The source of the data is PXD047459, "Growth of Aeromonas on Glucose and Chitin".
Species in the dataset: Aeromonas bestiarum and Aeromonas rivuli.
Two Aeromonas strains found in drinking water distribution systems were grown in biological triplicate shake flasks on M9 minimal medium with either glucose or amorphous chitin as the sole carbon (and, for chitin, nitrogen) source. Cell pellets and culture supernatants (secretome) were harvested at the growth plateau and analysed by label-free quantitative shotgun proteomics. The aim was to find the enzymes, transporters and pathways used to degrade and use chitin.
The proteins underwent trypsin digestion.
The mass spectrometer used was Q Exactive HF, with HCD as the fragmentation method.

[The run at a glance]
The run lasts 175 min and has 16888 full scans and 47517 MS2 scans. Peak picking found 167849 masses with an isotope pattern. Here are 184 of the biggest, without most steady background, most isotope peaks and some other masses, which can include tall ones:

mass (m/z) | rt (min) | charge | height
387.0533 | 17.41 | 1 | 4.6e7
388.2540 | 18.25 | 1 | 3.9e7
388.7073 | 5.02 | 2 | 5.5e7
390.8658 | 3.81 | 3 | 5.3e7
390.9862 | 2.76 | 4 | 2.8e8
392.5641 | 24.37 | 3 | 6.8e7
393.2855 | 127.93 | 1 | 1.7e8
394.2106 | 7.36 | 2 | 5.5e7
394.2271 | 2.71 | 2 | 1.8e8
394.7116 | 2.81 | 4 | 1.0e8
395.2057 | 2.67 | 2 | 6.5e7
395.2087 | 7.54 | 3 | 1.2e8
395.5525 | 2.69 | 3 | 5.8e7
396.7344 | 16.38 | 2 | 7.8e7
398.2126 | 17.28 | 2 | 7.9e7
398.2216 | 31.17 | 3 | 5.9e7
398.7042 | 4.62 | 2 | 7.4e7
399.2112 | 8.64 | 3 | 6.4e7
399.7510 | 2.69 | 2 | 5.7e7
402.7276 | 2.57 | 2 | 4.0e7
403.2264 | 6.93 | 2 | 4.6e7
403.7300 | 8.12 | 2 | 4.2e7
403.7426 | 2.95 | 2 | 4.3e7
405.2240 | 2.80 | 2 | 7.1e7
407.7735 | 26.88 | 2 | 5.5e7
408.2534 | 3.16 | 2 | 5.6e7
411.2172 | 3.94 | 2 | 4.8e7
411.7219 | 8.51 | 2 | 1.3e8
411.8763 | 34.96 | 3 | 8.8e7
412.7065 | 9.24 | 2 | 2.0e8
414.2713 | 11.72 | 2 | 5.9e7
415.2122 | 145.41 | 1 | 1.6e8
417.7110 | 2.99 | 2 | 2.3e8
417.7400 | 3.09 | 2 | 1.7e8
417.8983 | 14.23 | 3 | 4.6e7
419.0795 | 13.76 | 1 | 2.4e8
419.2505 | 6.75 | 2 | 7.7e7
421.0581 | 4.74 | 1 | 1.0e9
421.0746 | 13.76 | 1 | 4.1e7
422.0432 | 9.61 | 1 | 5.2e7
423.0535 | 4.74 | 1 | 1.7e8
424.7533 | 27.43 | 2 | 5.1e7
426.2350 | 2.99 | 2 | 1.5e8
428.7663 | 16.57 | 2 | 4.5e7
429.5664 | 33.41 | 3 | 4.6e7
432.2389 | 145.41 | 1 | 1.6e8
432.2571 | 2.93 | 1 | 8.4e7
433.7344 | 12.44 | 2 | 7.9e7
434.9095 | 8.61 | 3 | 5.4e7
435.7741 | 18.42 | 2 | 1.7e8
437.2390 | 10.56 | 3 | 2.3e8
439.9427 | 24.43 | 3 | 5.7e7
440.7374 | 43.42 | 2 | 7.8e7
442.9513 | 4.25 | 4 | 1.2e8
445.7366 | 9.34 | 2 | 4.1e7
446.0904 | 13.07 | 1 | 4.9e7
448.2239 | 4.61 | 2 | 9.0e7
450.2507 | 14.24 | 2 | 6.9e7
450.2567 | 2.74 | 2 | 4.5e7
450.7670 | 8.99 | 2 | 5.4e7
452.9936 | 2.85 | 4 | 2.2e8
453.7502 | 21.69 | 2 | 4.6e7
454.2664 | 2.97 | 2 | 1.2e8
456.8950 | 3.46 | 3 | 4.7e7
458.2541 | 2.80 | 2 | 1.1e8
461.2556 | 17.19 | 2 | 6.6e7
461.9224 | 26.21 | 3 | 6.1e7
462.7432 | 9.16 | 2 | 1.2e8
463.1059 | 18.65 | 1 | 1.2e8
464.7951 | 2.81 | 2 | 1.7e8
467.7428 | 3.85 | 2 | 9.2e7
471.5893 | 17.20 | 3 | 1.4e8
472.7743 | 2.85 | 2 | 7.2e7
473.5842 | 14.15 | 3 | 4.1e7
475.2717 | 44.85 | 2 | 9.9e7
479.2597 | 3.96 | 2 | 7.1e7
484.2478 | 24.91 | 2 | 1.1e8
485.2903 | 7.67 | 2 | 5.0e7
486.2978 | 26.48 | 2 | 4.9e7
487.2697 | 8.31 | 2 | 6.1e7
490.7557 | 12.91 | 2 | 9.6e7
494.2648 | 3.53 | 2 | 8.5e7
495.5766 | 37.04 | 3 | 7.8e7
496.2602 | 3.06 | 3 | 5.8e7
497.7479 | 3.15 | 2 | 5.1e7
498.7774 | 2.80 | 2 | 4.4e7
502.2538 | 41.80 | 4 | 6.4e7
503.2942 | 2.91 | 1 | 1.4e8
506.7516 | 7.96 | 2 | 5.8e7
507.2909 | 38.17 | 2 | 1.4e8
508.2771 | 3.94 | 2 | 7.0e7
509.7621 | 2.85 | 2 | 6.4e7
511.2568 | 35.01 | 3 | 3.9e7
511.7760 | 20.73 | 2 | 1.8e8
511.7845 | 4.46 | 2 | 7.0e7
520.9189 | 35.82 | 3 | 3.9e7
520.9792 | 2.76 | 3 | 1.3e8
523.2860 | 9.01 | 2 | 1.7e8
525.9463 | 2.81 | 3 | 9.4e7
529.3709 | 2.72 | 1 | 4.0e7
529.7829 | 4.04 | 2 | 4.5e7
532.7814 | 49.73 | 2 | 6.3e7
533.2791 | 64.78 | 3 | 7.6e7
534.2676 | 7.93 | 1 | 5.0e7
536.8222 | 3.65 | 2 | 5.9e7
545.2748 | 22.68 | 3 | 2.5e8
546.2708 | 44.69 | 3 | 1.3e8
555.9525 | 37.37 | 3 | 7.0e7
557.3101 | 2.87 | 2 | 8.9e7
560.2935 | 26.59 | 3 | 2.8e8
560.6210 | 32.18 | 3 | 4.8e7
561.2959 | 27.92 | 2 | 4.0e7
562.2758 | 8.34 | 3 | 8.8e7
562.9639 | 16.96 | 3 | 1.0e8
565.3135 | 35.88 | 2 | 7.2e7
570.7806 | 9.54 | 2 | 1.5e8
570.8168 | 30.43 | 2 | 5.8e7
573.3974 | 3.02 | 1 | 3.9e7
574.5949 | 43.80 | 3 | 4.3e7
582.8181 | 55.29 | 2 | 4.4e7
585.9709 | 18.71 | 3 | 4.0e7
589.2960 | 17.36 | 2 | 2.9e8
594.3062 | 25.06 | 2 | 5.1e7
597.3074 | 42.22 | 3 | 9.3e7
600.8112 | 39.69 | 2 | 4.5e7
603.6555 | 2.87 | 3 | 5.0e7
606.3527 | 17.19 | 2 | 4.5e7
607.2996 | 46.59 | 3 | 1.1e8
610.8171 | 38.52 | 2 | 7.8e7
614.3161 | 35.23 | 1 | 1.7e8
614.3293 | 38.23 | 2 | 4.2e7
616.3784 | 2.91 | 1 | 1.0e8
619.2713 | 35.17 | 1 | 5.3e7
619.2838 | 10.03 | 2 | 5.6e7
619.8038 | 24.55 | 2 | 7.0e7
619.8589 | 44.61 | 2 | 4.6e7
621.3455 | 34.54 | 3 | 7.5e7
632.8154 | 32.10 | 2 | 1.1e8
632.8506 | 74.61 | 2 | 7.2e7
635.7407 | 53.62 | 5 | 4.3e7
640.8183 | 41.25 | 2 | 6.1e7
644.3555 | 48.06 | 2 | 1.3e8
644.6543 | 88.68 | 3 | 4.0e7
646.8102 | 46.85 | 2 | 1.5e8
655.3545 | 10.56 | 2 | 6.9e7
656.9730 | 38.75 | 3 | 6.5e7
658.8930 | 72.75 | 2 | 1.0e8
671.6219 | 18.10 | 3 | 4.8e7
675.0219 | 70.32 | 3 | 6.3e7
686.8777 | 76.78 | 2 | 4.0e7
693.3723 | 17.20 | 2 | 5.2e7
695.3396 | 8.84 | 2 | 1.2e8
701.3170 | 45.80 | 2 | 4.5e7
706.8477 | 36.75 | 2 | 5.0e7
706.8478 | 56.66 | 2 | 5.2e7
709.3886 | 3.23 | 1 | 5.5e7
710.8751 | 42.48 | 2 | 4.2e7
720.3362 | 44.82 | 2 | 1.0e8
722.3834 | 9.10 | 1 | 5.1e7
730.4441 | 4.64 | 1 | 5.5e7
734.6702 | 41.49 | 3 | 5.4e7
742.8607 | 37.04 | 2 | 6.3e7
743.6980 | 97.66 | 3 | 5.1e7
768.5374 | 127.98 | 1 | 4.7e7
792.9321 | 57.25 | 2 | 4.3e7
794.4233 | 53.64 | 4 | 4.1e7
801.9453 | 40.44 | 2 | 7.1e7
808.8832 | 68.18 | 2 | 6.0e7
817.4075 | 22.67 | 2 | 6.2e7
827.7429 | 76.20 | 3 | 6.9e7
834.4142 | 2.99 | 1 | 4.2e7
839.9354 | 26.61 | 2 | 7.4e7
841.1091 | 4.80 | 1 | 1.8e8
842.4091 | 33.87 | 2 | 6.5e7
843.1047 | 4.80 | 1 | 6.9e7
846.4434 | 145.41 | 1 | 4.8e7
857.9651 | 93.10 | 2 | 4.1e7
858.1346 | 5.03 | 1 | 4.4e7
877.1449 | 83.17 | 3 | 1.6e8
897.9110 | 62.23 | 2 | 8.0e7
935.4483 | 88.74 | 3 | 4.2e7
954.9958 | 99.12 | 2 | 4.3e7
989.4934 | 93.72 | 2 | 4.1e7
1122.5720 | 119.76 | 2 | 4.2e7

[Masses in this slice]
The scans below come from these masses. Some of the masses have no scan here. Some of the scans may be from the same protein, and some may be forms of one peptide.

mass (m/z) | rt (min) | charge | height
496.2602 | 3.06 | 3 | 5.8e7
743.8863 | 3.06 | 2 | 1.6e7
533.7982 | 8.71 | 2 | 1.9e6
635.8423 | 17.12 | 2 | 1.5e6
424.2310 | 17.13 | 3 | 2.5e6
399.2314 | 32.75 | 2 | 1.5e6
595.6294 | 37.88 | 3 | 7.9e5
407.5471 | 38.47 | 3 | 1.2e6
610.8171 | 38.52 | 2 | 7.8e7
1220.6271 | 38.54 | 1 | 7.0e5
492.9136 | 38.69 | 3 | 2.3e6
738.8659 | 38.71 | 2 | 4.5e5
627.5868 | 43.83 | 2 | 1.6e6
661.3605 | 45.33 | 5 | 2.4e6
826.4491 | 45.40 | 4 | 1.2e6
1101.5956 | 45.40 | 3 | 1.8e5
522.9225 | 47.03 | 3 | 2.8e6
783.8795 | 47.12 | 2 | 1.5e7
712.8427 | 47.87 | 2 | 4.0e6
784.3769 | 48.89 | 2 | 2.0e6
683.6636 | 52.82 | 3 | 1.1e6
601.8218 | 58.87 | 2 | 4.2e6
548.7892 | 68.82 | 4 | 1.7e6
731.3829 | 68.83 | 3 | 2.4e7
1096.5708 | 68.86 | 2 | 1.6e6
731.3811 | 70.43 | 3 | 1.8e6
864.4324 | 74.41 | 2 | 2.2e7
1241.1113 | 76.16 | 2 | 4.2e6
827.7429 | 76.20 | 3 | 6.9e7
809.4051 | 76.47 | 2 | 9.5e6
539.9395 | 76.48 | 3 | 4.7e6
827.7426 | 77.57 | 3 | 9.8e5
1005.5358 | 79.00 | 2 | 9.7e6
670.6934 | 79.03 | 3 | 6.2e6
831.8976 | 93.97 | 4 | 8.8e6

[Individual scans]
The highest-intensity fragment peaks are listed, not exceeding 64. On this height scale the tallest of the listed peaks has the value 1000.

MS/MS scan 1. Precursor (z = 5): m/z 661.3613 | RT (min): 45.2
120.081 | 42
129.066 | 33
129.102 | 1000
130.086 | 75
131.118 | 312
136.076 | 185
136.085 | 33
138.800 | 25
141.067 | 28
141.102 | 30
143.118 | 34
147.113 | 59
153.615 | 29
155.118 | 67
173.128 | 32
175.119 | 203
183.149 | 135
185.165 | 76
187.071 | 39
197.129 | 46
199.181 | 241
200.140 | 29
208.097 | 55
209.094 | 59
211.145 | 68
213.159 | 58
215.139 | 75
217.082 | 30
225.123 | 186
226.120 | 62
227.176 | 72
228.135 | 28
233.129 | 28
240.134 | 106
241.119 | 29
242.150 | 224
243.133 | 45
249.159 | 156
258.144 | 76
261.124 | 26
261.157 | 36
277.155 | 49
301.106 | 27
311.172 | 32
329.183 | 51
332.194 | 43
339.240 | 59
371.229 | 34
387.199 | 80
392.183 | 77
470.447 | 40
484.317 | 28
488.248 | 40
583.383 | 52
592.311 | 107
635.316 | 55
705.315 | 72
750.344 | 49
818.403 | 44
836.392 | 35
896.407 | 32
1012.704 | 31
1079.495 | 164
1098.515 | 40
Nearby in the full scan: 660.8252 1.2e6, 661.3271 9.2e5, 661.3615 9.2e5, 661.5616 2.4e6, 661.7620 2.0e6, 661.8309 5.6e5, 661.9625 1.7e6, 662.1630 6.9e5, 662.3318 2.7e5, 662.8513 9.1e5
Matched peaks:
ion	m/z
y1-H2O	129.102
y1-NH3	130.086
immonium Y	136.076
y1	147.113
b2-H2O	240.134
b2-NH3	241.119
b2	258.144
y2	261.157
y3	332.194
b3	371.229
b4	484.317
b5	583.383
y5	592.311
Best candidate: KEILVADTDGSHLVPLKAPLQENNKPYANK
Confidence: highly likely, 90%
Protein: chitinase (OB935_18850, A0ABT7Q3G8, Aeromonas bestiarum)

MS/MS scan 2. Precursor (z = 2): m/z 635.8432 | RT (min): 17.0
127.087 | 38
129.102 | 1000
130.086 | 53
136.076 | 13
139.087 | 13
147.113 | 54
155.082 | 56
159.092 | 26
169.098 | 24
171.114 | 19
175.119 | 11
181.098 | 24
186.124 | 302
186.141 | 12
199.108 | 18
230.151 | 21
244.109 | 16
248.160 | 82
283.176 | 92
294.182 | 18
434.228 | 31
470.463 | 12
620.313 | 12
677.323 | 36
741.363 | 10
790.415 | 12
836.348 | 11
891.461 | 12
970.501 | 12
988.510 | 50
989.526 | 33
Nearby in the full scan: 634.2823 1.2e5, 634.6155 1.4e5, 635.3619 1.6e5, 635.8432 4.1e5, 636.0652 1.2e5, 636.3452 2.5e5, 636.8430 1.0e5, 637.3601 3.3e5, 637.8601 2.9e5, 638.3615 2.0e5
Matched peaks:
ion	m/z
a2	127.087
y1-H2O	129.102
y1-NH3	130.086
y1	147.113
b2	155.082
immonium W	159.092
y2-H2O	230.151
y2	248.160
b3	283.176
y4	434.228
y5	620.313
y6	677.323
y7	790.415
y8	891.461
y9-H2O	970.501
y9	988.510
Best candidate: PGKPTIGWGETK
Confidence: almost certain, 99%
Protein: chitinase (OB935_18850, A0ABT7Q3G8, Aeromonas bestiarum)

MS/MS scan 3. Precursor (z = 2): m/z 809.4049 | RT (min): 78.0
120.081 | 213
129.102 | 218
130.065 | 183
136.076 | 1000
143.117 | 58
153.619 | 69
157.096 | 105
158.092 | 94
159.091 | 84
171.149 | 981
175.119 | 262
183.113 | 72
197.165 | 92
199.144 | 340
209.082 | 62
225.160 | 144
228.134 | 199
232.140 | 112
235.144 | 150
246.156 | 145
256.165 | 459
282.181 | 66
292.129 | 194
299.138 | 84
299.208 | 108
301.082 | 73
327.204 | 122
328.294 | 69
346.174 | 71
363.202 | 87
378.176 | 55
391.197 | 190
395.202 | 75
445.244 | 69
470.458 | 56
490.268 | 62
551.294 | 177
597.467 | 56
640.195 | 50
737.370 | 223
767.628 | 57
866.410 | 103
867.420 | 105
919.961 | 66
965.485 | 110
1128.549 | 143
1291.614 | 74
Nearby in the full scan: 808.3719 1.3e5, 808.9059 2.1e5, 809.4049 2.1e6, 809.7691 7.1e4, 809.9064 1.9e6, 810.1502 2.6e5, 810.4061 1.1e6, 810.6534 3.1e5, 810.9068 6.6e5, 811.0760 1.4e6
Matched peaks:
ion	m/z
VG-CO internal	129.102
immonium Y	136.076
VG internal	157.096
y1-NH3	158.092
immonium W	159.091
a2	171.149
y1	175.119
b2	199.144
VGA internal	228.134
y2	232.140
b3	256.165
GAY internal	292.129
a4	299.208
b4	327.204
y3-NH3	378.176
VGAY internal	391.197
y3	395.202
b5	490.268
y5	551.294
y6	737.370
y7	866.410
y7 isotope	867.420
y8	965.485
y9	1128.549
y10	1291.614
Best candidate: VVGAYYVEWGVYGR
Confidence: almost certain, 99%
Protein: chitinase (OB935_18850, A0ABT7Q3G8, Aeromonas bestiarum)

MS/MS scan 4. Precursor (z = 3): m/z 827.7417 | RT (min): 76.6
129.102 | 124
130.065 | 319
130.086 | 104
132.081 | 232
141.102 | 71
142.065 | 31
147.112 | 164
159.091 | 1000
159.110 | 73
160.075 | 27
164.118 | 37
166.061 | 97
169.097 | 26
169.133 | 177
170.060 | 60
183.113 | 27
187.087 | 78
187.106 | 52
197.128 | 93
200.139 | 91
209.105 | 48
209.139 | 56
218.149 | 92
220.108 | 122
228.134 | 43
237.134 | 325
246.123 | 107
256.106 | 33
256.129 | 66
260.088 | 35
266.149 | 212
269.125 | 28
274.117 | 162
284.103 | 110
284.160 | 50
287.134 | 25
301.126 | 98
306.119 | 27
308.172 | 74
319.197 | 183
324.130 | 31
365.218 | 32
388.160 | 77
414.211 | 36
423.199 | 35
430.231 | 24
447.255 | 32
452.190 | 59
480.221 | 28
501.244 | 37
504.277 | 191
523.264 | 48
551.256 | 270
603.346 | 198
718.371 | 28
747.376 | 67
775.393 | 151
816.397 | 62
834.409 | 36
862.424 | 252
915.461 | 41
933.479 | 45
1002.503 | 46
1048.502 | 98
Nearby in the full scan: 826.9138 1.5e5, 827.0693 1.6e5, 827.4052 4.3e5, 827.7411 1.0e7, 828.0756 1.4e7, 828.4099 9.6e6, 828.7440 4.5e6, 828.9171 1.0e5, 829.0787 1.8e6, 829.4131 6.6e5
Matched peaks:
ion	m/z
y1-H2O	129.102
y1-NH3	130.086
AP-CO internal	141.102
y1	147.112
immonium W	159.091
AP internal	169.097
PV-CO internal	169.133
VS internal	187.106
PV internal	197.128
y2-H2O	200.139
HA internal	209.105
a2	209.139
y2	218.149
NL internal	228.134
b2	237.134
SW-CO internal	246.123
SW-H2O internal	256.106
SGD internal	260.088
PVS-H2O internal	266.149
GQT-H2O internal	269.125
SW internal	274.117
PVS internal	284.160
GQT internal	287.134
WN internal	301.126
b3	308.172
y3	319.197
HAD internal	324.130
SWN internal	388.160
WNL internal	414.211
b4	423.199
y4-NH3	430.231
y4	447.255
b5	480.221
SWNL internal	501.244
y5	504.277
a6	523.264
b6	551.256
y6	603.346
y7	718.371
b8	747.376
y8	775.393
b9-H2O	816.397
b9	834.409
y9	862.424
b10-H2O	915.461
b10	933.479
b11-H2O	1002.503
y10	1048.502
Best candidate: VHADGAPVSVSWNLWSGDVGQTAK
Confidence: almost certain, 99%
Protein: chitinase (OB935_18850, A0ABT7Q3G8, Aeromonas bestiarum)

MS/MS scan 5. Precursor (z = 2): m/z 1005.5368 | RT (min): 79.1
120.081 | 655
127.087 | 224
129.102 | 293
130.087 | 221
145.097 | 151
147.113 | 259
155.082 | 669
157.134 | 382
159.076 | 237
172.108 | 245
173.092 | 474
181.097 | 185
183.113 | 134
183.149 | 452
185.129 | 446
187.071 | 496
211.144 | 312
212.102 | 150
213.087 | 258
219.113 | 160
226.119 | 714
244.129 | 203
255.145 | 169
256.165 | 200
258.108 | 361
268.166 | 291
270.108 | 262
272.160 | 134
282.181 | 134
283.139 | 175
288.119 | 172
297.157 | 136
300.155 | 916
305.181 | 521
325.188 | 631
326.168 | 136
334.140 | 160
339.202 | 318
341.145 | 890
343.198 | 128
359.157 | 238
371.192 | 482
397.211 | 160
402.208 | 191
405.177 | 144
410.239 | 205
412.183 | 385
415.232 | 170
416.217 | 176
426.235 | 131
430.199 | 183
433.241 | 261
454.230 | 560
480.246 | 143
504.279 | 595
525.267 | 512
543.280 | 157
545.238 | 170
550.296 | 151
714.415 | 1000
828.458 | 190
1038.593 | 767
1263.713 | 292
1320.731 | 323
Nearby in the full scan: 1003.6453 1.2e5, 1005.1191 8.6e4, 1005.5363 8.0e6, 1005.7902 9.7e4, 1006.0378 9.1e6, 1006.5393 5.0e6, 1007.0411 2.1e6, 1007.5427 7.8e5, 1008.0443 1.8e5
Matched peaks:
ion	m/z
immonium F	120.081
GP-CO internal	127.087
y1-H2O	129.102
y1-NH3	130.087
AT-CO internal	145.097
y1	147.113
GP internal	155.082
AI-CO internal	157.134
a2	159.076
AT internal	173.092
PL-CO internal	183.149
AI internal	185.129
b2	187.071
PL internal	211.144
NP internal	212.102
AF internal	219.113
PGA internal	226.119
ATA internal	244.129
AIA internal	256.165
a3	272.160
APL internal	282.181
GPGA internal	283.139
b3	300.155
y3	305.181
PLN internal	325.188
GAPL internal	339.202
a4	343.198
b4	371.192
PIAQ internal	410.239
y4-H2O	415.232
y4-NH3	416.217
y4	433.241
b5-H2O	454.230
y5	504.279
b6-H2O	525.267
b6	543.280
PGAPLN internal	550.296
y7	714.415
y8	828.458
y10	1038.593
y13	1263.713
y14	1320.731
Best candidate: DAIATAFGPGAPLNPIAQGTK
Confidence: almost certain, 99%
Protein: Lipase (Q2QCM4, Aeromonas bestiarum)

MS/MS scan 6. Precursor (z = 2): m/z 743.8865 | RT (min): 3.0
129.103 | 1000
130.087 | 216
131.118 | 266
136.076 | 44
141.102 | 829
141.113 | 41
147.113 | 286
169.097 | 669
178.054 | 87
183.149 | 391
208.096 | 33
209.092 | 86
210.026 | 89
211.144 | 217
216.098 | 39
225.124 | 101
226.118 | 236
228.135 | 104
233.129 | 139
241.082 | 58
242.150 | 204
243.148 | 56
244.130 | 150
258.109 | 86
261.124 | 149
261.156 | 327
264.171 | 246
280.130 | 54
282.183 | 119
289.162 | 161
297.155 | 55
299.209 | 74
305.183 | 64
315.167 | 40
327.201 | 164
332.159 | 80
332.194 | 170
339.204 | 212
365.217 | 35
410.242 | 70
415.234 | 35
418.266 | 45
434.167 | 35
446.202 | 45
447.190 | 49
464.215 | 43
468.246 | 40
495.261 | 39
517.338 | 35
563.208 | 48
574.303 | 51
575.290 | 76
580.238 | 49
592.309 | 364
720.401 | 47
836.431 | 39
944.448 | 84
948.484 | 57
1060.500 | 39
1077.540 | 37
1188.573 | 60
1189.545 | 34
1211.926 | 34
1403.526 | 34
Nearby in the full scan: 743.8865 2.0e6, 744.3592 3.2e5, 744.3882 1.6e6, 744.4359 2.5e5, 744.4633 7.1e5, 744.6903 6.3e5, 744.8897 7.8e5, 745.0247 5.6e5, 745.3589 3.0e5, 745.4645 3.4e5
Against scan 1, the neutral mass is about 1816.01 Da lighter. The peaks in common include scan 1's y1, y2, y3 and y5.
Matched peaks:
ion	m/z
y1-H2O	129.103
y1-NH3	130.087
immonium Y	136.076
a2	141.102
y1	147.113
b2	169.097
PL-CO internal	183.149
PL internal	211.144
PY-CO internal	233.129
LQ internal	242.150
y2-H2O	243.148
y2-NH3	244.130
QE internal	258.109
PY internal	261.124
y2	261.156
b3-H2O	264.171
b3	282.183
y3-NH3	315.167
PYA internal	332.159
y3	332.194
PLQ internal	339.204
b4	410.242
PYAN internal	446.202
PLQE internal	468.246
y4	495.261
y5-NH3	575.290
y5	592.309
y6	720.401
y8	948.484
y9-NH3	1060.500
y9	1077.540
y10-NH3	1188.573
Best candidate: APLQENNKPYANK
Confidence: almost certain, 99%
Protein: chitinase (OB935_18850, A0ABT7Q3G8, Aeromonas bestiarum)

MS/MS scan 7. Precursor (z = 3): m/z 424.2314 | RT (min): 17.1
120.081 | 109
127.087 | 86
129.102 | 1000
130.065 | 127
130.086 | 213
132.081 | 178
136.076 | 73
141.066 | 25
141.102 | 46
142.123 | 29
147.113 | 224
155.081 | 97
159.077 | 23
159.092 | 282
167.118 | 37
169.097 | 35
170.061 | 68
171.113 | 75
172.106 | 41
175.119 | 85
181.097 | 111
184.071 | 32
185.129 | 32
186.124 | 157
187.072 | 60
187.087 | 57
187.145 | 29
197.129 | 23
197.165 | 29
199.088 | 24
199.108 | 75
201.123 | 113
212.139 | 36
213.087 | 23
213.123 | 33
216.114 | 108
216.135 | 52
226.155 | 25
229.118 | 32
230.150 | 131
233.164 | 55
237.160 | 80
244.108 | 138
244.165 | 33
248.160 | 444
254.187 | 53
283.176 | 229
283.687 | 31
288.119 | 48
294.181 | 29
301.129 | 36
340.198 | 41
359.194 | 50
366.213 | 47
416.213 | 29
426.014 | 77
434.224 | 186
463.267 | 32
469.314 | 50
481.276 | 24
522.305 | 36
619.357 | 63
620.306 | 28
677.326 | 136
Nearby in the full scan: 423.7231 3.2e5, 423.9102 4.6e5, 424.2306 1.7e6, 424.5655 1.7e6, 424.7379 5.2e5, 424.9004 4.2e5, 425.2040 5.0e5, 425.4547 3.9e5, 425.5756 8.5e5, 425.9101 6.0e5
Same neutral mass as scan 2, in a different charge state and at about the same time. The peaks in common include scan 2's b2, b3, y1, y2, y4, y5 and y6.
Matched peaks:
ion	m/z
a2	127.087
y1-H2O	129.102
y1-NH3	130.086
y1	147.113
b2	155.081
immonium W	159.092
y2-H2O	230.150
y2	248.160
b3	283.176
GET internal	288.119
GWG internal	301.129
y3-H2O	359.194
y4-H2O	416.213
y4	434.224
b5-H2O	463.267
b5	481.276
y5	620.306
y6	677.326
Best candidate: PGKPTIGWGETK
Confidence: almost certain, 99%
Protein: chitinase (OB935_18850, A0ABT7Q3G8, Aeromonas bestiarum)

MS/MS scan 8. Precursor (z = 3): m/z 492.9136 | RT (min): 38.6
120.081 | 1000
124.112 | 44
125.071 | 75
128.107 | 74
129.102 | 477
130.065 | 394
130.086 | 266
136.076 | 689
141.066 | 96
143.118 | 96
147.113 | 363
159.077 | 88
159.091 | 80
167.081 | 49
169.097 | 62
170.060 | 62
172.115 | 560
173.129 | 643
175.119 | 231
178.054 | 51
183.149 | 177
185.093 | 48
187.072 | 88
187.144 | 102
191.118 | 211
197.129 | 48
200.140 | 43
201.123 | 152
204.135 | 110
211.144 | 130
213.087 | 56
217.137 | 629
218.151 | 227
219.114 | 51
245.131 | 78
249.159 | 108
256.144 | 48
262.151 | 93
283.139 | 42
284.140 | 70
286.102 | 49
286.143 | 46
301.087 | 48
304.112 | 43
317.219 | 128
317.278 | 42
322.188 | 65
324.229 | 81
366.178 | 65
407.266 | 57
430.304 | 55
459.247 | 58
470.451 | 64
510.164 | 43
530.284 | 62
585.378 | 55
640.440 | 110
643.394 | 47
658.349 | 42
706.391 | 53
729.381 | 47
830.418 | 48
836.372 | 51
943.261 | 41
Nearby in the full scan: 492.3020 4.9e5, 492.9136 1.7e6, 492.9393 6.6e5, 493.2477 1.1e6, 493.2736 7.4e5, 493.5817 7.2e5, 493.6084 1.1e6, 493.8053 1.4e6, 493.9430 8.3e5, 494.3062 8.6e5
Matched peaks:
ion	m/z
immonium F	120.081
y1	175.119
a2	217.137
b2	245.131
SDT-H2O internal	286.102
SDT internal	304.112
y2	322.188
y3	459.247
y4	530.284
y5	658.349
y6	729.381
y7	830.418
Best candidate: MISISDTAQAHFR
Confidence: highly likely, 95%
Protein: Fe/S biogenesis protein NfuA (nfuA, A0AAP4JFS4, Aeromonas bestiarum)

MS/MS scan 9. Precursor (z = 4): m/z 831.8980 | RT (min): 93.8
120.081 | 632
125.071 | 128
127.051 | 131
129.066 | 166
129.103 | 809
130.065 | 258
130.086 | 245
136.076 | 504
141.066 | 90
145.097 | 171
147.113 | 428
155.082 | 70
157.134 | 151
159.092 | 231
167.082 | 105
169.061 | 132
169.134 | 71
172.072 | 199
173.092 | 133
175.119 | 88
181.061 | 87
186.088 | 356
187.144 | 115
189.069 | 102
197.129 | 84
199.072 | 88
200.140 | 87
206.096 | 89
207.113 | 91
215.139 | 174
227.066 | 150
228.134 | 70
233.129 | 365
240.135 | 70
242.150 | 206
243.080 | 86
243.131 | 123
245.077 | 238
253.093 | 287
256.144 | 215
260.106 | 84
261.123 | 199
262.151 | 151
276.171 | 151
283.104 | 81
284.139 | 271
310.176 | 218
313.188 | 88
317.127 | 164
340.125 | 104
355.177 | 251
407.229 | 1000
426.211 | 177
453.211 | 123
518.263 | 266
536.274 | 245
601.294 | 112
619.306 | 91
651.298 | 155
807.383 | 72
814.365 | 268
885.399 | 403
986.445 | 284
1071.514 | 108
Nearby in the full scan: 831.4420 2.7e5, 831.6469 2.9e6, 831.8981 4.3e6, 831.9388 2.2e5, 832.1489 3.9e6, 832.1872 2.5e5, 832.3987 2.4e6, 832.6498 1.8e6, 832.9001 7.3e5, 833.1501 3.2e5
Matched peaks:
ion	m/z
immonium F	120.081
y1-H2O	129.103
y1-NH3	130.086
immonium Y	136.076
TA-CO internal	145.097
y1	147.113
TA-H2O internal	155.082
immonium W	159.092
GN internal	172.072
TA internal	173.092
GQ internal	186.088
LT-CO internal	187.144
MG internal	189.069
LT-H2O internal	197.129
NL-CO internal	200.140
LT internal	215.139
b2-H2O	227.066
NL internal	228.134
PY-CO internal	233.129
IQ internal	242.150
b2	245.077
HD internal	253.093
PW-CO internal	256.144
QM internal	260.106
PY internal	261.123
FK internal	276.171
PW internal	284.139
y2	310.176
AIQ internal	313.188
QMG internal	317.127
PWA internal	355.177
y3	407.229
PWAA internal	426.211
SIHD internal	453.211
y4-H2O	518.263
y4	536.274
b5-H2O	601.294
b5	619.306
y5	651.298
y6	814.365
y7	885.399
y8	986.445
b9	1071.514
Best candidate: EDFKVSIHDPWAAIQMGQGNLTAYDEPYK via the M+1 peak
Confidence: highly likely, 85%
Protein: chitinase (OB935_18850, A0ABT7Q3G8, Aeromonas bestiarum)

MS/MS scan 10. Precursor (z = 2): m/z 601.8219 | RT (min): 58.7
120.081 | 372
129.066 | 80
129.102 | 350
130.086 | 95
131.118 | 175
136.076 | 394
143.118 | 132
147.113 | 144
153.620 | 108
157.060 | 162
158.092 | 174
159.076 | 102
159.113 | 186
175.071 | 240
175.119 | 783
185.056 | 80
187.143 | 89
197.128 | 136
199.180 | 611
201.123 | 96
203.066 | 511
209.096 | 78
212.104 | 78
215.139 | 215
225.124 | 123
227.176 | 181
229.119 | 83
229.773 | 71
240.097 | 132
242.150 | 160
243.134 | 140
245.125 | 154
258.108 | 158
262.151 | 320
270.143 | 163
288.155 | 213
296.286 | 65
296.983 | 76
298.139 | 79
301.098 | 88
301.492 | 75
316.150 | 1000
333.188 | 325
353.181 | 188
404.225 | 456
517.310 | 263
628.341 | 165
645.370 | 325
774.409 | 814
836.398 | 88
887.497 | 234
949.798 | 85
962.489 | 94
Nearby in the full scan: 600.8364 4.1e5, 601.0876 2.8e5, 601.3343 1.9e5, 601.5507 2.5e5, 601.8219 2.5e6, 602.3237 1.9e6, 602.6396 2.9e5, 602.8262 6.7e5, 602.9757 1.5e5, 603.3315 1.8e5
Matched peaks:
ion	m/z
y1-NH3	158.092
AS internal	159.076
a2	175.071
y1	175.119
b2-H2O	185.056
LI-CO internal	199.180
DL-CO internal	201.123
b2	203.066
IE-CO internal	215.139
IE-H2O internal	225.124
LI internal	227.176
DL internal	229.119
EQ-H2O internal	240.097
QL internal	242.150
IE internal	243.134
y2-NH3	245.125
EQ internal	258.108
y2	262.151
a3	288.155
b3-H2O	298.139
b3	316.150
y3	333.188
y4	404.225
y5	517.310
y6-NH3	628.341
y6	645.370
y7	774.409
y8	887.497
Best candidate: SDLIEQLAASR
Confidence: almost certain, 99%
Protein: Integration host factor subunit beta (ihfB, A0AAP4N603, Aeromonas bestiarum)

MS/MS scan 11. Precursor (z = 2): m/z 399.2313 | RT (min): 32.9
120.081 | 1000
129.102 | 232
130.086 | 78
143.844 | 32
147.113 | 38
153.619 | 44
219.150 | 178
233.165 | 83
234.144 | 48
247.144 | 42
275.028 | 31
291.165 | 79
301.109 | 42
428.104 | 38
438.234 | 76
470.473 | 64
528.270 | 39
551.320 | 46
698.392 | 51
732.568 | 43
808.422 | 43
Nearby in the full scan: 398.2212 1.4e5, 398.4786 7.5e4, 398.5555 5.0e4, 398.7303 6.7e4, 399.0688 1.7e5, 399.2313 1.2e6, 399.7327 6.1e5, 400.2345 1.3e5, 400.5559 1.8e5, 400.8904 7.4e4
Matched peaks:
ion	m/z
immonium F	120.081
y1-H2O	129.102
y1-NH3	130.086
y1	147.113
a2	219.150
y2	234.144
b2	247.144
y3	291.165
y4	438.234
y5	551.320
y6	698.392
Best candidate: VFIFGSK
Confidence: almost certain, 99%
Protein: Alpha-1,4 glucan phosphorylase (OB935_08140, A0AAP4N1A9, Aeromonas bestiarum)

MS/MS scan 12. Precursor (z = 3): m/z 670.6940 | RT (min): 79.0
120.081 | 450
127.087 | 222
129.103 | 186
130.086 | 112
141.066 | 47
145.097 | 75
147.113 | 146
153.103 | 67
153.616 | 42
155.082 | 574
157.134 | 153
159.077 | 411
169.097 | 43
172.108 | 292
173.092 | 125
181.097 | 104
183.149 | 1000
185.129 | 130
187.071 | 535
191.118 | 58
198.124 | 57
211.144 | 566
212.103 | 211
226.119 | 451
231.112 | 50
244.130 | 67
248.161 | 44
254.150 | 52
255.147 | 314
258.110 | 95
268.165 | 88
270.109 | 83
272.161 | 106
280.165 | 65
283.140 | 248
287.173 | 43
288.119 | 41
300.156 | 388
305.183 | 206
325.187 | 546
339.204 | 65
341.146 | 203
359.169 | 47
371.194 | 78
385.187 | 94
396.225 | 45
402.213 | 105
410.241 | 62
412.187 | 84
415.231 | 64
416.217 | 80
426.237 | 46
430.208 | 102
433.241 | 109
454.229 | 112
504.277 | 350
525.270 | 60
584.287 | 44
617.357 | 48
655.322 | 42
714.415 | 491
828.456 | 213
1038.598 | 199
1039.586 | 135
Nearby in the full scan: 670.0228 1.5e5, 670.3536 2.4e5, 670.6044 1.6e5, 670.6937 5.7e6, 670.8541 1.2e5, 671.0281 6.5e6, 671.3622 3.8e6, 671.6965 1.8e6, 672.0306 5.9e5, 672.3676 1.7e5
Same neutral mass as scan 5, in a different charge state and at about the same time. Shared peaks include scan 5's b4, y1, y3, y4, y5, y7, y8 and y10.
Matched peaks:
ion	m/z
immonium F	120.081
y1-H2O	129.103
y1-NH3	130.086
y1	147.113
a2	159.077
b2	187.071
GPG internal	212.103
PGA internal	226.119
y5-NH3++	244.130
y2	248.161
a3	272.161
GPGA internal	283.140
y3-H2O	287.173
b3	300.156
y3	305.183
PLN internal	325.187
GAPL internal	339.204
FGPG internal	359.169
b4	371.194
APLN internal	396.225
PIAQ internal	410.241
y4-H2O	415.231
y4-NH3	416.217
y4	433.241
b5-H2O	454.229
y5	504.277
b6-H2O	525.270
y6	617.357
y7	714.415
y8	828.456
y10	1038.598
Best candidate: DAIATAFGPGAPLNPIAQGTK
Confidence: highly likely, 90%
Could also be: DAIAAAFGPGTPLNPIAQGTK, less likely, 5%
The evidence is split between these peptides.
Protein: Lipase (Q2QCM4, Aeromonas bestiarum)

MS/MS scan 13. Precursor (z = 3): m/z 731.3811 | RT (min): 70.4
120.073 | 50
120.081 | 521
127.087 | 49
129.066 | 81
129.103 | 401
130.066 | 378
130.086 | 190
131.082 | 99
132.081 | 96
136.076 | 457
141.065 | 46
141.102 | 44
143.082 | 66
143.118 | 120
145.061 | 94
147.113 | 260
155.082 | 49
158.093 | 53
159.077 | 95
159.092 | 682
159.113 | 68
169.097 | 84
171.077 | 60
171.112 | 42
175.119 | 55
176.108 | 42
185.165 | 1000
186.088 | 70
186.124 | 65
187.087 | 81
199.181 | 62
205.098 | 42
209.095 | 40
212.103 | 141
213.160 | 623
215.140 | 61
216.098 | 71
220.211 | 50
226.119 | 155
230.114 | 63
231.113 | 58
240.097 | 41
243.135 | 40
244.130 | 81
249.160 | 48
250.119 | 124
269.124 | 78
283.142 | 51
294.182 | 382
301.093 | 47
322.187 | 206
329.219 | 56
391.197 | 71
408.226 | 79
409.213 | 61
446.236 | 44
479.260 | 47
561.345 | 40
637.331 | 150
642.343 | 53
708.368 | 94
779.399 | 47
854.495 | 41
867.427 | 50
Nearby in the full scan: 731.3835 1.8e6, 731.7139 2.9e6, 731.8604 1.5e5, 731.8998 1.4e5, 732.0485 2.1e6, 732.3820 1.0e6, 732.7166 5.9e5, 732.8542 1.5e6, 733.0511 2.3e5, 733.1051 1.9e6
Matched peaks:
ion	m/z
immonium F	120.081
GA internal	129.066
y1-H2O	129.103
y1-NH3	130.086
AS-CO internal	131.082
AS-H2O internal	141.065
AA internal	143.082
SG internal	145.061
y1	147.113
AN-CO internal	158.093
AS internal	159.077
immonium W	159.092
a2	185.165
AN internal	186.088
GK internal	186.124
AAS-H2O internal	212.103
b2	213.160
SGA internal	216.098
AAS internal	230.114
y2	294.182
y3-NH3	391.197
y3	408.226
y4	479.260
y6	637.331
y7	708.368
y8	779.399
b8	854.495
Best candidate: VLLDGKEVWSGAASAAGTANFK
Confidence: highly likely, 90%
Protein: chitinase (OB935_18850, A0ABT7Q3G8, Aeromonas bestiarum)

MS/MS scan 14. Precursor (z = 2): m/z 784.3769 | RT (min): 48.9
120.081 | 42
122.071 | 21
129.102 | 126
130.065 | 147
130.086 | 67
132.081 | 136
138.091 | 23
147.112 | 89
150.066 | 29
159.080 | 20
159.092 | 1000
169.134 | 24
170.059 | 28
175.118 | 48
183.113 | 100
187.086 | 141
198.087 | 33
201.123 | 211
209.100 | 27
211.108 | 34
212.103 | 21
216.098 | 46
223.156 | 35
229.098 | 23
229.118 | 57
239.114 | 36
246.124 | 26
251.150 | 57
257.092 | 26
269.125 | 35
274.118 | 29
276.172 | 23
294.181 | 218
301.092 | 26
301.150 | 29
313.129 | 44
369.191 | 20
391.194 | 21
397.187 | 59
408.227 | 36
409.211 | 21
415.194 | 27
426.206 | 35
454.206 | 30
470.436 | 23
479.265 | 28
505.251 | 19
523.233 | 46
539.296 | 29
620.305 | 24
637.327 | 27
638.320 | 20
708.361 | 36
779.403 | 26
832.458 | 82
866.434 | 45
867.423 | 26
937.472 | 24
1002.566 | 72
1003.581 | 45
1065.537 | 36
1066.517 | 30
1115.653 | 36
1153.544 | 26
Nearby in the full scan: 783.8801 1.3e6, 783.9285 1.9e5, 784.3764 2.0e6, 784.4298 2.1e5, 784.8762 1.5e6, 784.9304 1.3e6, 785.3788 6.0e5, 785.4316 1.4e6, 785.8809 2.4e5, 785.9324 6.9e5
Matched peaks:
ion	m/z
immonium F	120.081
y1-H2O	129.102
y1-NH3	130.086
y1	147.112
immonium W	159.092
SGA-H2O internal	198.087
a2	201.123
b2-H2O	211.108
SGA internal	216.098
b2	229.118
WS-CO internal	246.124
WS internal	274.118
y2-H2O	276.172
y2	294.181
AASA internal	301.150
y3-NH3	391.194
b3-H2O	397.187
y3	408.227
b3	415.194
y4	479.265
y6-NH3	620.305
y6	637.327
y7	708.361
y8	779.403
y9	866.434
y10	937.472
y12	1065.537
Best candidate: EVWSGAASAAGTANFK via the M+1 peak
Confidence: highly likely, 90%
Protein: chitinase (OB935_18850, A0ABT7Q3G8, Aeromonas bestiarum)

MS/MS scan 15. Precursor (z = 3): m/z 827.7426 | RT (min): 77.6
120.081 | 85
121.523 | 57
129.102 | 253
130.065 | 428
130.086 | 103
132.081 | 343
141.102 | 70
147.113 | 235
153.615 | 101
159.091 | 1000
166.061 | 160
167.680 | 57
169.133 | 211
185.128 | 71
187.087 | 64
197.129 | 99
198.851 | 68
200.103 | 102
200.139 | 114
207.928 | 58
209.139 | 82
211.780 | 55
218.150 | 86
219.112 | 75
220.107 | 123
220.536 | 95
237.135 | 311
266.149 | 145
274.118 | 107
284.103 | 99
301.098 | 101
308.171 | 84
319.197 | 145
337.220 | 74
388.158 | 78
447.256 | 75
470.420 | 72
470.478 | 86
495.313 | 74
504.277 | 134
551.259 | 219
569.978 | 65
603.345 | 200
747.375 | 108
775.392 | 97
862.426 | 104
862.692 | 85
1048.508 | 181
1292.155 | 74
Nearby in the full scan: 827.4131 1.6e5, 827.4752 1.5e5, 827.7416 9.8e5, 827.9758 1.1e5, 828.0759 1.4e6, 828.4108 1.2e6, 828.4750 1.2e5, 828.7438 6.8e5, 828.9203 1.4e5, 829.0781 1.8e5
Same precursor as scan 4. The peaks in common include that scan's y2, y3, y4, y5, y6, y8, y9 and y10.
Matched peaks:
ion	m/z
y1-H2O	129.102
y1-NH3	130.086
y1	147.113
immonium W	159.091
PV-CO internal	169.133
PV internal	197.129
y2-H2O	200.139
a2	209.139
y2	218.150
b2	237.135
SW internal	274.118
b3	308.171
y3	319.197
SWN internal	388.158
y4	447.256
y5	504.277
b6	551.259
y6	603.345
b8	747.375
y8	775.392
y9	862.426
y10	1048.508
Best candidate: VHADGAPVSVSWNLWSGDVGQTAK
Confidence: almost certain, 99%
Protein: chitinase (OB935_18850, A0ABT7Q3G8, Aeromonas bestiarum)

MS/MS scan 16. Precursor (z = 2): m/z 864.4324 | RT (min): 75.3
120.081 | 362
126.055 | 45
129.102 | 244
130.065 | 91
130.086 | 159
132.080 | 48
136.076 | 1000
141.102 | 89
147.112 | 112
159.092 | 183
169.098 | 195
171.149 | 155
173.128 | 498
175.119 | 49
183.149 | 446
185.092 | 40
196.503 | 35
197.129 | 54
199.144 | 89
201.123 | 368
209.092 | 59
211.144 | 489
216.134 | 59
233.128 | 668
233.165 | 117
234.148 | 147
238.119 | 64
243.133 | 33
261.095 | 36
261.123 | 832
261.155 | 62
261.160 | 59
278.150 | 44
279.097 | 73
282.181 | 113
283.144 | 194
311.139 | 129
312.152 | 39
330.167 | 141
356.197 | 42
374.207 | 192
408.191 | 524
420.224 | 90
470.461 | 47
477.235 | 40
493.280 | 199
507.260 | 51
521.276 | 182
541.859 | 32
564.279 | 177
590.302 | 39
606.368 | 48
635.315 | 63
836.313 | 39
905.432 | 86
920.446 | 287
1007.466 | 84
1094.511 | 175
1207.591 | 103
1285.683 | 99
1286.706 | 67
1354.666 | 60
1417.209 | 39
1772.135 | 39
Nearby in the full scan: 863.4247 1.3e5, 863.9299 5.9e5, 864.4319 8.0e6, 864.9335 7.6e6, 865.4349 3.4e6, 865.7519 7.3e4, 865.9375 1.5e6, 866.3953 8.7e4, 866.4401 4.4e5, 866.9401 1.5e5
Matched peaks:
ion	m/z
immonium F	120.081
y1-H2O	129.102
y1-NH3	130.086
immonium Y	136.076
y1	147.112
immonium W	159.092
LS-CO internal	173.128
a2	183.149
SP internal	185.092
LS internal	201.123
b2	211.144
y2-H2O	216.134
PY-CO internal	233.128
FL-CO internal	233.165
y2	234.148
PY internal	261.123
FL internal	261.160
YF-CO internal	283.144
YF internal	311.139
b3-H2O	356.197
b3	374.207
PYF internal	408.191
y3	420.224
a4	493.280
y4	507.260
b4	521.276
y5	564.279
y6	635.315
y9	920.446
y11	1094.511
y12	1207.591
y13	1354.666
Best candidate: LPYFLSSPSTAGSWSK
Confidence: almost certain, 99%
Protein: Lipase (Q2QCM4, Aeromonas bestiarum)

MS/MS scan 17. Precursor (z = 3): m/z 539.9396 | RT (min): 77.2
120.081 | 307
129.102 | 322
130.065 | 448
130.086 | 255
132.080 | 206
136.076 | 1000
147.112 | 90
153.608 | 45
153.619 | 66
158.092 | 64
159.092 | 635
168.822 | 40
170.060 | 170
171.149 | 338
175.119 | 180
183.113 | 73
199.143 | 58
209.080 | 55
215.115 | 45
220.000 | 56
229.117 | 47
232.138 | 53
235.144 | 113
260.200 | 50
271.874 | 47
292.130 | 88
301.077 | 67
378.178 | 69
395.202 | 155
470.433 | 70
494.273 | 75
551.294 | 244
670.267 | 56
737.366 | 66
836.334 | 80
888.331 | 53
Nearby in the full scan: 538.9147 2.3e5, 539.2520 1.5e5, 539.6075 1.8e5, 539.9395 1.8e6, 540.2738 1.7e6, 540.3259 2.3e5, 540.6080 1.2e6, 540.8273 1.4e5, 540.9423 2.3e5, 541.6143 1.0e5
The same neutral mass as scan 3, at another charge. Recurring here: that scan's b2, y1, y2, y3, y5 and y6.
Matched peaks:
ion	m/z
immonium Y	136.076
y1-NH3	158.092
immonium W	159.092
a2	171.149
y1	175.119
b2	199.143
y2-NH3	215.115
VE internal	229.117
y2	232.138
GAY internal	292.130
y3-NH3	378.178
y3	395.202
y4	494.273
y5	551.294
y6	737.366
Best candidate: VVGAYYVEWGVYGR
Confidence: almost certain, 99%
Protein: chitinase (OB935_18850, A0ABT7Q3G8, Aeromonas bestiarum)

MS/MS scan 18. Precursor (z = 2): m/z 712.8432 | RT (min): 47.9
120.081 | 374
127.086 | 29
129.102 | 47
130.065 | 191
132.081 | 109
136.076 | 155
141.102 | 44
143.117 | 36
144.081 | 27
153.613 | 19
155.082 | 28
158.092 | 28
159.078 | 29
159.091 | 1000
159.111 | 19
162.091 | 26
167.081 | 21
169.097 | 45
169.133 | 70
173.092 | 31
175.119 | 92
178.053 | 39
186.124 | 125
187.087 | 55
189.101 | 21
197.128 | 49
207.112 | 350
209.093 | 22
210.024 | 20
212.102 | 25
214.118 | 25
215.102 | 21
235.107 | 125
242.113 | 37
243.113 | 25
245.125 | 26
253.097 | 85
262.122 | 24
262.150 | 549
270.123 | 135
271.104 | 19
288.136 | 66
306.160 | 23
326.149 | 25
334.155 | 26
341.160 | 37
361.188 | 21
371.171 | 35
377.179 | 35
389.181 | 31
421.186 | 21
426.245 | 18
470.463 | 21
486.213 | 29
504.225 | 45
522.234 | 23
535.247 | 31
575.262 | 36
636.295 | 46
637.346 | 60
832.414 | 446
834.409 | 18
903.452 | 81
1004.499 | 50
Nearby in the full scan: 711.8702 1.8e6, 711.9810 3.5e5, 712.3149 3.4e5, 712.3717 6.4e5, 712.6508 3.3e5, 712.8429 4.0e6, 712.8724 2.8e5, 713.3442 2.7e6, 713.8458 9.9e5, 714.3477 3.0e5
Matched peaks:
ion	m/z
immonium F	120.081
AP-CO internal	141.102
TA-H2O internal	155.082
y1-NH3	158.092
immonium W	159.091
AP internal	169.097
PV-CO internal	169.133
TA internal	173.092
y1	175.119
PV internal	197.128
a2	207.112
b2	235.107
y2-NH3	245.125
y2	262.150
WT-H2O internal	270.123
WT internal	288.136
FW-CO internal	306.160
FW internal	334.155
y3	377.179
b3	421.186
b4-H2O	504.225
b4	522.234
y5	535.247
b5-H2O	575.262
y6	636.295
y8	832.414
y9	903.452
y10	1004.499
Best candidate: SFWTAPVTGTDSR
Confidence: almost certain, 99%
Protein: M35 family metallo-endopeptidase (OB959_17830, A0AAW7ICP1, Aeromonas bestiarum)

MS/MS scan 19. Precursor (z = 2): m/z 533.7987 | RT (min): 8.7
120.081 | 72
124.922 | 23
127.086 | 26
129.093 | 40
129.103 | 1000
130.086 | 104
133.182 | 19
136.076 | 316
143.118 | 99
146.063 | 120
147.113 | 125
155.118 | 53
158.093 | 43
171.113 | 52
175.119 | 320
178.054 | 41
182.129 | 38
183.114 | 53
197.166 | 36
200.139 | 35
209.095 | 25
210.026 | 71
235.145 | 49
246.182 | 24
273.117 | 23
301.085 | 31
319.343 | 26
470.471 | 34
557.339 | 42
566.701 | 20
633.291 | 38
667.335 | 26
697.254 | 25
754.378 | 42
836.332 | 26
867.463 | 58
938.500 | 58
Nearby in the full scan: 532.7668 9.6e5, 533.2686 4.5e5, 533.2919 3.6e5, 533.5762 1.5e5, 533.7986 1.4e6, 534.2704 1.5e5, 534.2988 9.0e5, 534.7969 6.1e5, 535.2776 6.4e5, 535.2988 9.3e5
Matched peaks:
ion	m/z
immonium Y	136.076
y1-NH3	158.093
y1	175.119
b2-H2O	182.129
b2-NH3	183.114
b2	200.139
y2-NH3	273.117
y5	667.335
y6	754.378
y7	867.463
y8	938.500
Best candidate: KALSYTIDR
Confidence: almost certain, 99%
Protein: ABC transporter substrate-binding protein (OB935_11590, A0ABT7PZL6, Aeromonas bestiarum)

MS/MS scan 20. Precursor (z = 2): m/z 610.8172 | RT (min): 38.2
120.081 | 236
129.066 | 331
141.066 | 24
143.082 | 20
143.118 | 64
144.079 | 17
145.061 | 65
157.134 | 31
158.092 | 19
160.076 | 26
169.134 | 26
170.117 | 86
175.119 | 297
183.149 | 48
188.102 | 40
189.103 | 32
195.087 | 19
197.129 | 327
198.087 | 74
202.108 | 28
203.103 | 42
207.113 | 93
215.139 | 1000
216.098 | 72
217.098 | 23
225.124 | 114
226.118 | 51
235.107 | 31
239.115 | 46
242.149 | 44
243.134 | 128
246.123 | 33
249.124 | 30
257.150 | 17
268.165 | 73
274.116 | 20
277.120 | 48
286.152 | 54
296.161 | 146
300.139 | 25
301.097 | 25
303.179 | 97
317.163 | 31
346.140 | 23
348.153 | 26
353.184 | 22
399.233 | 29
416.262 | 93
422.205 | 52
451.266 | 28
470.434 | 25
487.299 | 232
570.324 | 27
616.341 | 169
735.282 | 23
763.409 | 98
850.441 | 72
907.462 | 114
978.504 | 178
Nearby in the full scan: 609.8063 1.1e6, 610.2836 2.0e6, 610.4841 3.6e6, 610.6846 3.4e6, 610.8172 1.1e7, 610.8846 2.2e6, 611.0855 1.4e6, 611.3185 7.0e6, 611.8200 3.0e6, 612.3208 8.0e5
Matched peaks:
ion	m/z
immonium F	120.081
AG internal	129.066
GS internal	145.061
y1-NH3	158.092
y1	175.119
AGS-H2O internal	198.087
SF-CO internal	207.113
a2	215.139
AGS internal	216.098
SF-H2O internal	217.098
b2-H2O	225.124
SF internal	235.107
LQ internal	242.149
b2	243.134
FE-CO internal	249.124
FE internal	277.120
y2-NH3	286.152
b3-H2O	296.161
y2	303.179
FEA internal	348.153
b4-H2O	353.184
y3-NH3	399.233
y3	416.262
y4	487.299
y5	616.341
y6	763.409
y7	850.441
y8	907.462
y9	978.504
Best candidate: EIAGSFEALQR
Confidence: almost certain, 99%
Protein: a variant or close relative of chitinase (OB935_18850, A0ABT7Q3G8, Aeromonas bestiarum)

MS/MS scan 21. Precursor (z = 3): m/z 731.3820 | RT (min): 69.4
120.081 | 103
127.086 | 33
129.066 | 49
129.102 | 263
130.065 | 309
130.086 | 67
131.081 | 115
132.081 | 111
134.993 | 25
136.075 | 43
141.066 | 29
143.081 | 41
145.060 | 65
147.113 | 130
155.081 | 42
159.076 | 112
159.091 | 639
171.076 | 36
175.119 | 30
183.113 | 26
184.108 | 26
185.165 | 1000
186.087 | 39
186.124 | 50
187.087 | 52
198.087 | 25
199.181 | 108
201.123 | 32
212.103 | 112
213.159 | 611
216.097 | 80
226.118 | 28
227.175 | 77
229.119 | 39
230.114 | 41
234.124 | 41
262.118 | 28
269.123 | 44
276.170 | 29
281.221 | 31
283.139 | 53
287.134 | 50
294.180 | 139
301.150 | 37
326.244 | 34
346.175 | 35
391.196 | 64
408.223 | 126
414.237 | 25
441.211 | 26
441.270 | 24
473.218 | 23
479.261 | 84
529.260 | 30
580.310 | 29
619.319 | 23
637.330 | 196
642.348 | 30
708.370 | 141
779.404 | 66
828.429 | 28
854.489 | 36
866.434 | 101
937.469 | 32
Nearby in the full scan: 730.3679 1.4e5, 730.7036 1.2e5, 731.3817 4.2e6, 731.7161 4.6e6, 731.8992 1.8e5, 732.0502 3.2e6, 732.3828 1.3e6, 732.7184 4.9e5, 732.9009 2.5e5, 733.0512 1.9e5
The same precursor as scan 13. The peaks in common include that scan's b8, y1, y2, y3, y4, y6, y7 and y8.
Matched peaks:
ion	m/z
immonium F	120.081
GA internal	129.066
y1-H2O	129.102
y1-NH3	130.086
AS-CO internal	131.081
AS-H2O internal	141.066
AA internal	143.081
SG internal	145.060
y1	147.113
AS internal	159.076
immonium W	159.091
a2	185.165
AN internal	186.087
GK internal	186.124
SGA-H2O internal	198.087
LL-CO internal	199.181
LD-CO internal	201.123
AAS-H2O internal	212.103
b2	213.159
SGA internal	216.097
LL internal	227.175
LD internal	229.119
AAS internal	230.114
NF-CO internal	234.124
NF internal	262.118
TAN-H2O internal	269.123
y2-H2O	276.170
TAN internal	287.134
y2	294.180
DGK internal	301.150
b3	326.244
y7-NH3++	346.175
y3-NH3	391.196
y3	408.223
LDGK internal	414.237
b4	441.270
y4	479.261
y5	580.310
y6-H2O	619.319
y6	637.330
y7	708.370
y8	779.404
b8	854.489
y9	866.434
y10	937.469
Best candidate: VLLDGKEVWSGAASAAGTANFK
Confidence: almost certain, 99%
Protein: chitinase (OB935_18850, A0ABT7Q3G8, Aeromonas bestiarum)

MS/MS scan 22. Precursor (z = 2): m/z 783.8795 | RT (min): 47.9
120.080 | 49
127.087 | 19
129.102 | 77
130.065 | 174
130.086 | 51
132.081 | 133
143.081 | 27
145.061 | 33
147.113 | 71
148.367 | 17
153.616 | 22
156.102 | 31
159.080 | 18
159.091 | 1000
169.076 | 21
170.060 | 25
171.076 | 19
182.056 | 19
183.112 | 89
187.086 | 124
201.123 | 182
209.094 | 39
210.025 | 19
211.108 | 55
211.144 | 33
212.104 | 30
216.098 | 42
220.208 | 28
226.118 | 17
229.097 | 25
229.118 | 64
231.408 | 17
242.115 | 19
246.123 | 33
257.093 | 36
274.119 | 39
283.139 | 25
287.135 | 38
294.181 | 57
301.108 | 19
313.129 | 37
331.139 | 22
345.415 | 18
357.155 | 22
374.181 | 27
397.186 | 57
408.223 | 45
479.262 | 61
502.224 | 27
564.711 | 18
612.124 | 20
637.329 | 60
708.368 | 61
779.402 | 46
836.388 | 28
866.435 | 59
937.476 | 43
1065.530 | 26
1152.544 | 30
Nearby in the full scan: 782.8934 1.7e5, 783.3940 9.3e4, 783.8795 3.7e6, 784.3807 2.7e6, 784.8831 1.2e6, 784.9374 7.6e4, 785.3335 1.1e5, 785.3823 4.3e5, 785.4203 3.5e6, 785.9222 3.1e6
Compared with scan 13, this peptide measures about 625.38 Da lighter. Shared peaks include scan 13's y1, y2, y3, y4, y6, y7 and y8. Shifted by that mass: that scan's b8 to 229.118 (b2 here).
Matched peaks:
ion	m/z
immonium F	120.080
y1-H2O	129.102
y1-NH3	130.086
AA internal	143.081
SG internal	145.061
y1	147.113
immonium W	159.091
a2	201.123
b2-H2O	211.108
SGA internal	216.098
b2	229.118
WS-CO internal	246.123
WS internal	274.119
TAN internal	287.135
y2	294.181
WSG-H2O internal	313.129
WSG internal	331.139
b3-H2O	397.186
y3	408.223
y4	479.262
b4	502.224
y6	637.329
y7	708.368
y8	779.402
y9	866.435
y10	937.476
y12	1065.530
Best candidate: EVWSGAASAAGTANFK
Confidence: almost certain, 99%
Protein: chitinase (OB935_18850, A0ABT7Q3G8, Aeromonas bestiarum)

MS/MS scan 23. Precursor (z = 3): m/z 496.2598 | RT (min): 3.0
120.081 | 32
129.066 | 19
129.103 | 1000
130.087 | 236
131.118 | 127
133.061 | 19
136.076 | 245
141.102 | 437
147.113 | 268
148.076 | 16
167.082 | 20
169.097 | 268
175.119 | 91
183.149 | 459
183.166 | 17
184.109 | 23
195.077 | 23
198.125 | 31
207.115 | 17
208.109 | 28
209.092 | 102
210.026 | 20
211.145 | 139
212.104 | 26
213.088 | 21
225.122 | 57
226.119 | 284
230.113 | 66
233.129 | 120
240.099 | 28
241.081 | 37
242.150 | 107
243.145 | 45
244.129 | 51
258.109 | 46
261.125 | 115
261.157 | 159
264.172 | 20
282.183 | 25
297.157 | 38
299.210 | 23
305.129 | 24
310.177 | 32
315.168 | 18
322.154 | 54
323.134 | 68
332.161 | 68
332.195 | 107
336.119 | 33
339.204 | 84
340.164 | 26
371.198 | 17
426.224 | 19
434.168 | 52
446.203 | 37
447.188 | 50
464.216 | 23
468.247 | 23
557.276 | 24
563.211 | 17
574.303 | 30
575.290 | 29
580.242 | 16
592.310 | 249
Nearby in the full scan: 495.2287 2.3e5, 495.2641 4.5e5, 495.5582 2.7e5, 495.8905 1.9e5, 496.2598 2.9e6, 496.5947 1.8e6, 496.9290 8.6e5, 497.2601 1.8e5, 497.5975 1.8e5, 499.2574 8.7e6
Same neutral mass as scan 6, in a different charge state and at about the same time. The peaks in common include scan 6's b2, b3, y1, y2, y3 and y5.
Matched peaks:
ion	m/z
y1-H2O	129.103
y1-NH3	130.087
immonium Y	136.076
a2	141.102
y1	147.113
b2	169.097
y2-H2O	243.145
y2-NH3	244.129
y2	261.157
b3-H2O	264.172
b3	282.183
y3-NH3	315.168
PYA internal	332.161
y3	332.195
PLQ internal	339.204
PYAN internal	446.203
PLQE internal	468.247
y5-NH3	575.290
y5	592.310
Best candidate: APLQENNKPYANK
Confidence: almost certain, 99%
Protein: chitinase (OB935_18850, A0ABT7Q3G8, Aeromonas bestiarum)

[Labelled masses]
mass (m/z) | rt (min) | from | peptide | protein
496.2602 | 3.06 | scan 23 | APLQENNKPYANK | chitinase (A0ABT7Q3G8)
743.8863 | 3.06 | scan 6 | APLQENNKPYANK | chitinase (A0ABT7Q3G8)
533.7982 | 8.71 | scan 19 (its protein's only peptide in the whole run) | KALSYTIDR | ABC transporter substrate-binding protein (A0ABT7PZL6) (rests on one peptide)
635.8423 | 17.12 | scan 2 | PGKPTIGWGETK | chitinase (A0ABT7Q3G8)
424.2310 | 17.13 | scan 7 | PGKPTIGWGETK | chitinase (A0ABT7Q3G8)
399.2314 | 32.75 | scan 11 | VFIFGSK | Alpha-1,4 glucan phosphorylase (A0AAP4N1A9)
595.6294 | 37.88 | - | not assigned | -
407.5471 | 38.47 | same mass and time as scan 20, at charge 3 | EIAGSFEALQR | a variant or close relative of chitinase (A0ABT7Q3G8)
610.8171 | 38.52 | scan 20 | EIAGSFEALQR | a variant or close relative of chitinase (A0ABT7Q3G8)
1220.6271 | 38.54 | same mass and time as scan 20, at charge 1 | EIAGSFEALQR | a variant or close relative of chitinase (A0ABT7Q3G8)
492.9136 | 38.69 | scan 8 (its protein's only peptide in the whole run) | MISISDTAQAHFR | nfuA (rests on one peptide)
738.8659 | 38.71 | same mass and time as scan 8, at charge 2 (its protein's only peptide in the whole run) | MISISDTAQAHFR | nfuA (rests on one peptide)
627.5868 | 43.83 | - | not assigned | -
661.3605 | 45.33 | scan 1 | KEILVADTDGSHLVPLKAPLQENNKPYANK | chitinase (A0ABT7Q3G8)
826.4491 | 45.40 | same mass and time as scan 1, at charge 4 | KEILVADTDGSHLVPLKAPLQENNKPYANK | chitinase (A0ABT7Q3G8)
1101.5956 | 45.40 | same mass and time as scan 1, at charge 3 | KEILVADTDGSHLVPLKAPLQENNKPYANK | chitinase (A0ABT7Q3G8)
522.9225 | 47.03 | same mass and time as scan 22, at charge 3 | EVWSGAASAAGTANFK | chitinase (A0ABT7Q3G8)
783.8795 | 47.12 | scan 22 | EVWSGAASAAGTANFK | chitinase (A0ABT7Q3G8)
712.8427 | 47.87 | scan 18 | SFWTAPVTGTDSR | M35 family metallo-endopeptidase (A0AAW7ICP1)
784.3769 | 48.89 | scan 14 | EVWSGAASAAGTANFK via the M+1 peak | chitinase (A0ABT7Q3G8)
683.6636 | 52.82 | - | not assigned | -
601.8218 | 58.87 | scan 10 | SDLIEQLAASR | ihfB
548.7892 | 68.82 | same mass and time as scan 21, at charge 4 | VLLDGKEVWSGAASAAGTANFK | chitinase (A0ABT7Q3G8)
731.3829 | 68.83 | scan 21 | VLLDGKEVWSGAASAAGTANFK | chitinase (A0ABT7Q3G8)
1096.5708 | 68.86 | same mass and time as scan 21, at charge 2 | VLLDGKEVWSGAASAAGTANFK | chitinase (A0ABT7Q3G8)
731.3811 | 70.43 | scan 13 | VLLDGKEVWSGAASAAGTANFK | chitinase (A0ABT7Q3G8)
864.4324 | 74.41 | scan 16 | LPYFLSSPSTAGSWSK | Lipase (Q2QCM4)
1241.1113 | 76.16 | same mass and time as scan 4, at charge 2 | VHADGAPVSVSWNLWSGDVGQTAK | chitinase (A0ABT7Q3G8)
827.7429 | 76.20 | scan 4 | VHADGAPVSVSWNLWSGDVGQTAK | chitinase (A0ABT7Q3G8)
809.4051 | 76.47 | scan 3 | VVGAYYVEWGVYGR | chitinase (A0ABT7Q3G8)
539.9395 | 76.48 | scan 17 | VVGAYYVEWGVYGR | chitinase (A0ABT7Q3G8)
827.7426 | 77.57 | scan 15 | VHADGAPVSVSWNLWSGDVGQTAK | chitinase (A0ABT7Q3G8)
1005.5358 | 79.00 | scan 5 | DAIATAFGPGAPLNPIAQGTK | Lipase (Q2QCM4)
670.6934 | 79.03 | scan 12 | DAIATAFGPGAPLNPIAQGTK | Lipase (Q2QCM4)
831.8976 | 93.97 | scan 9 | EDFKVSIHDPWAAIQMGQGNLTAYDEPYK via the M+1 peak | chitinase (A0ABT7Q3G8)

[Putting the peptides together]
- Scans 1, 2, 3, 4, 6, 7, 9, 13, 14, 15, 17, 20, 21, 22 and 23: 9 peptides of chitinase (OB935_18850, A0ABT7Q3G8, Aeromonas bestiarum) or of its close relatives.
- Scans 5, 12 and 16: 2 peptides of Lipase (Q2QCM4, Aeromonas bestiarum). These scans cover residues 77-97 and 105-120 of its 128 residues.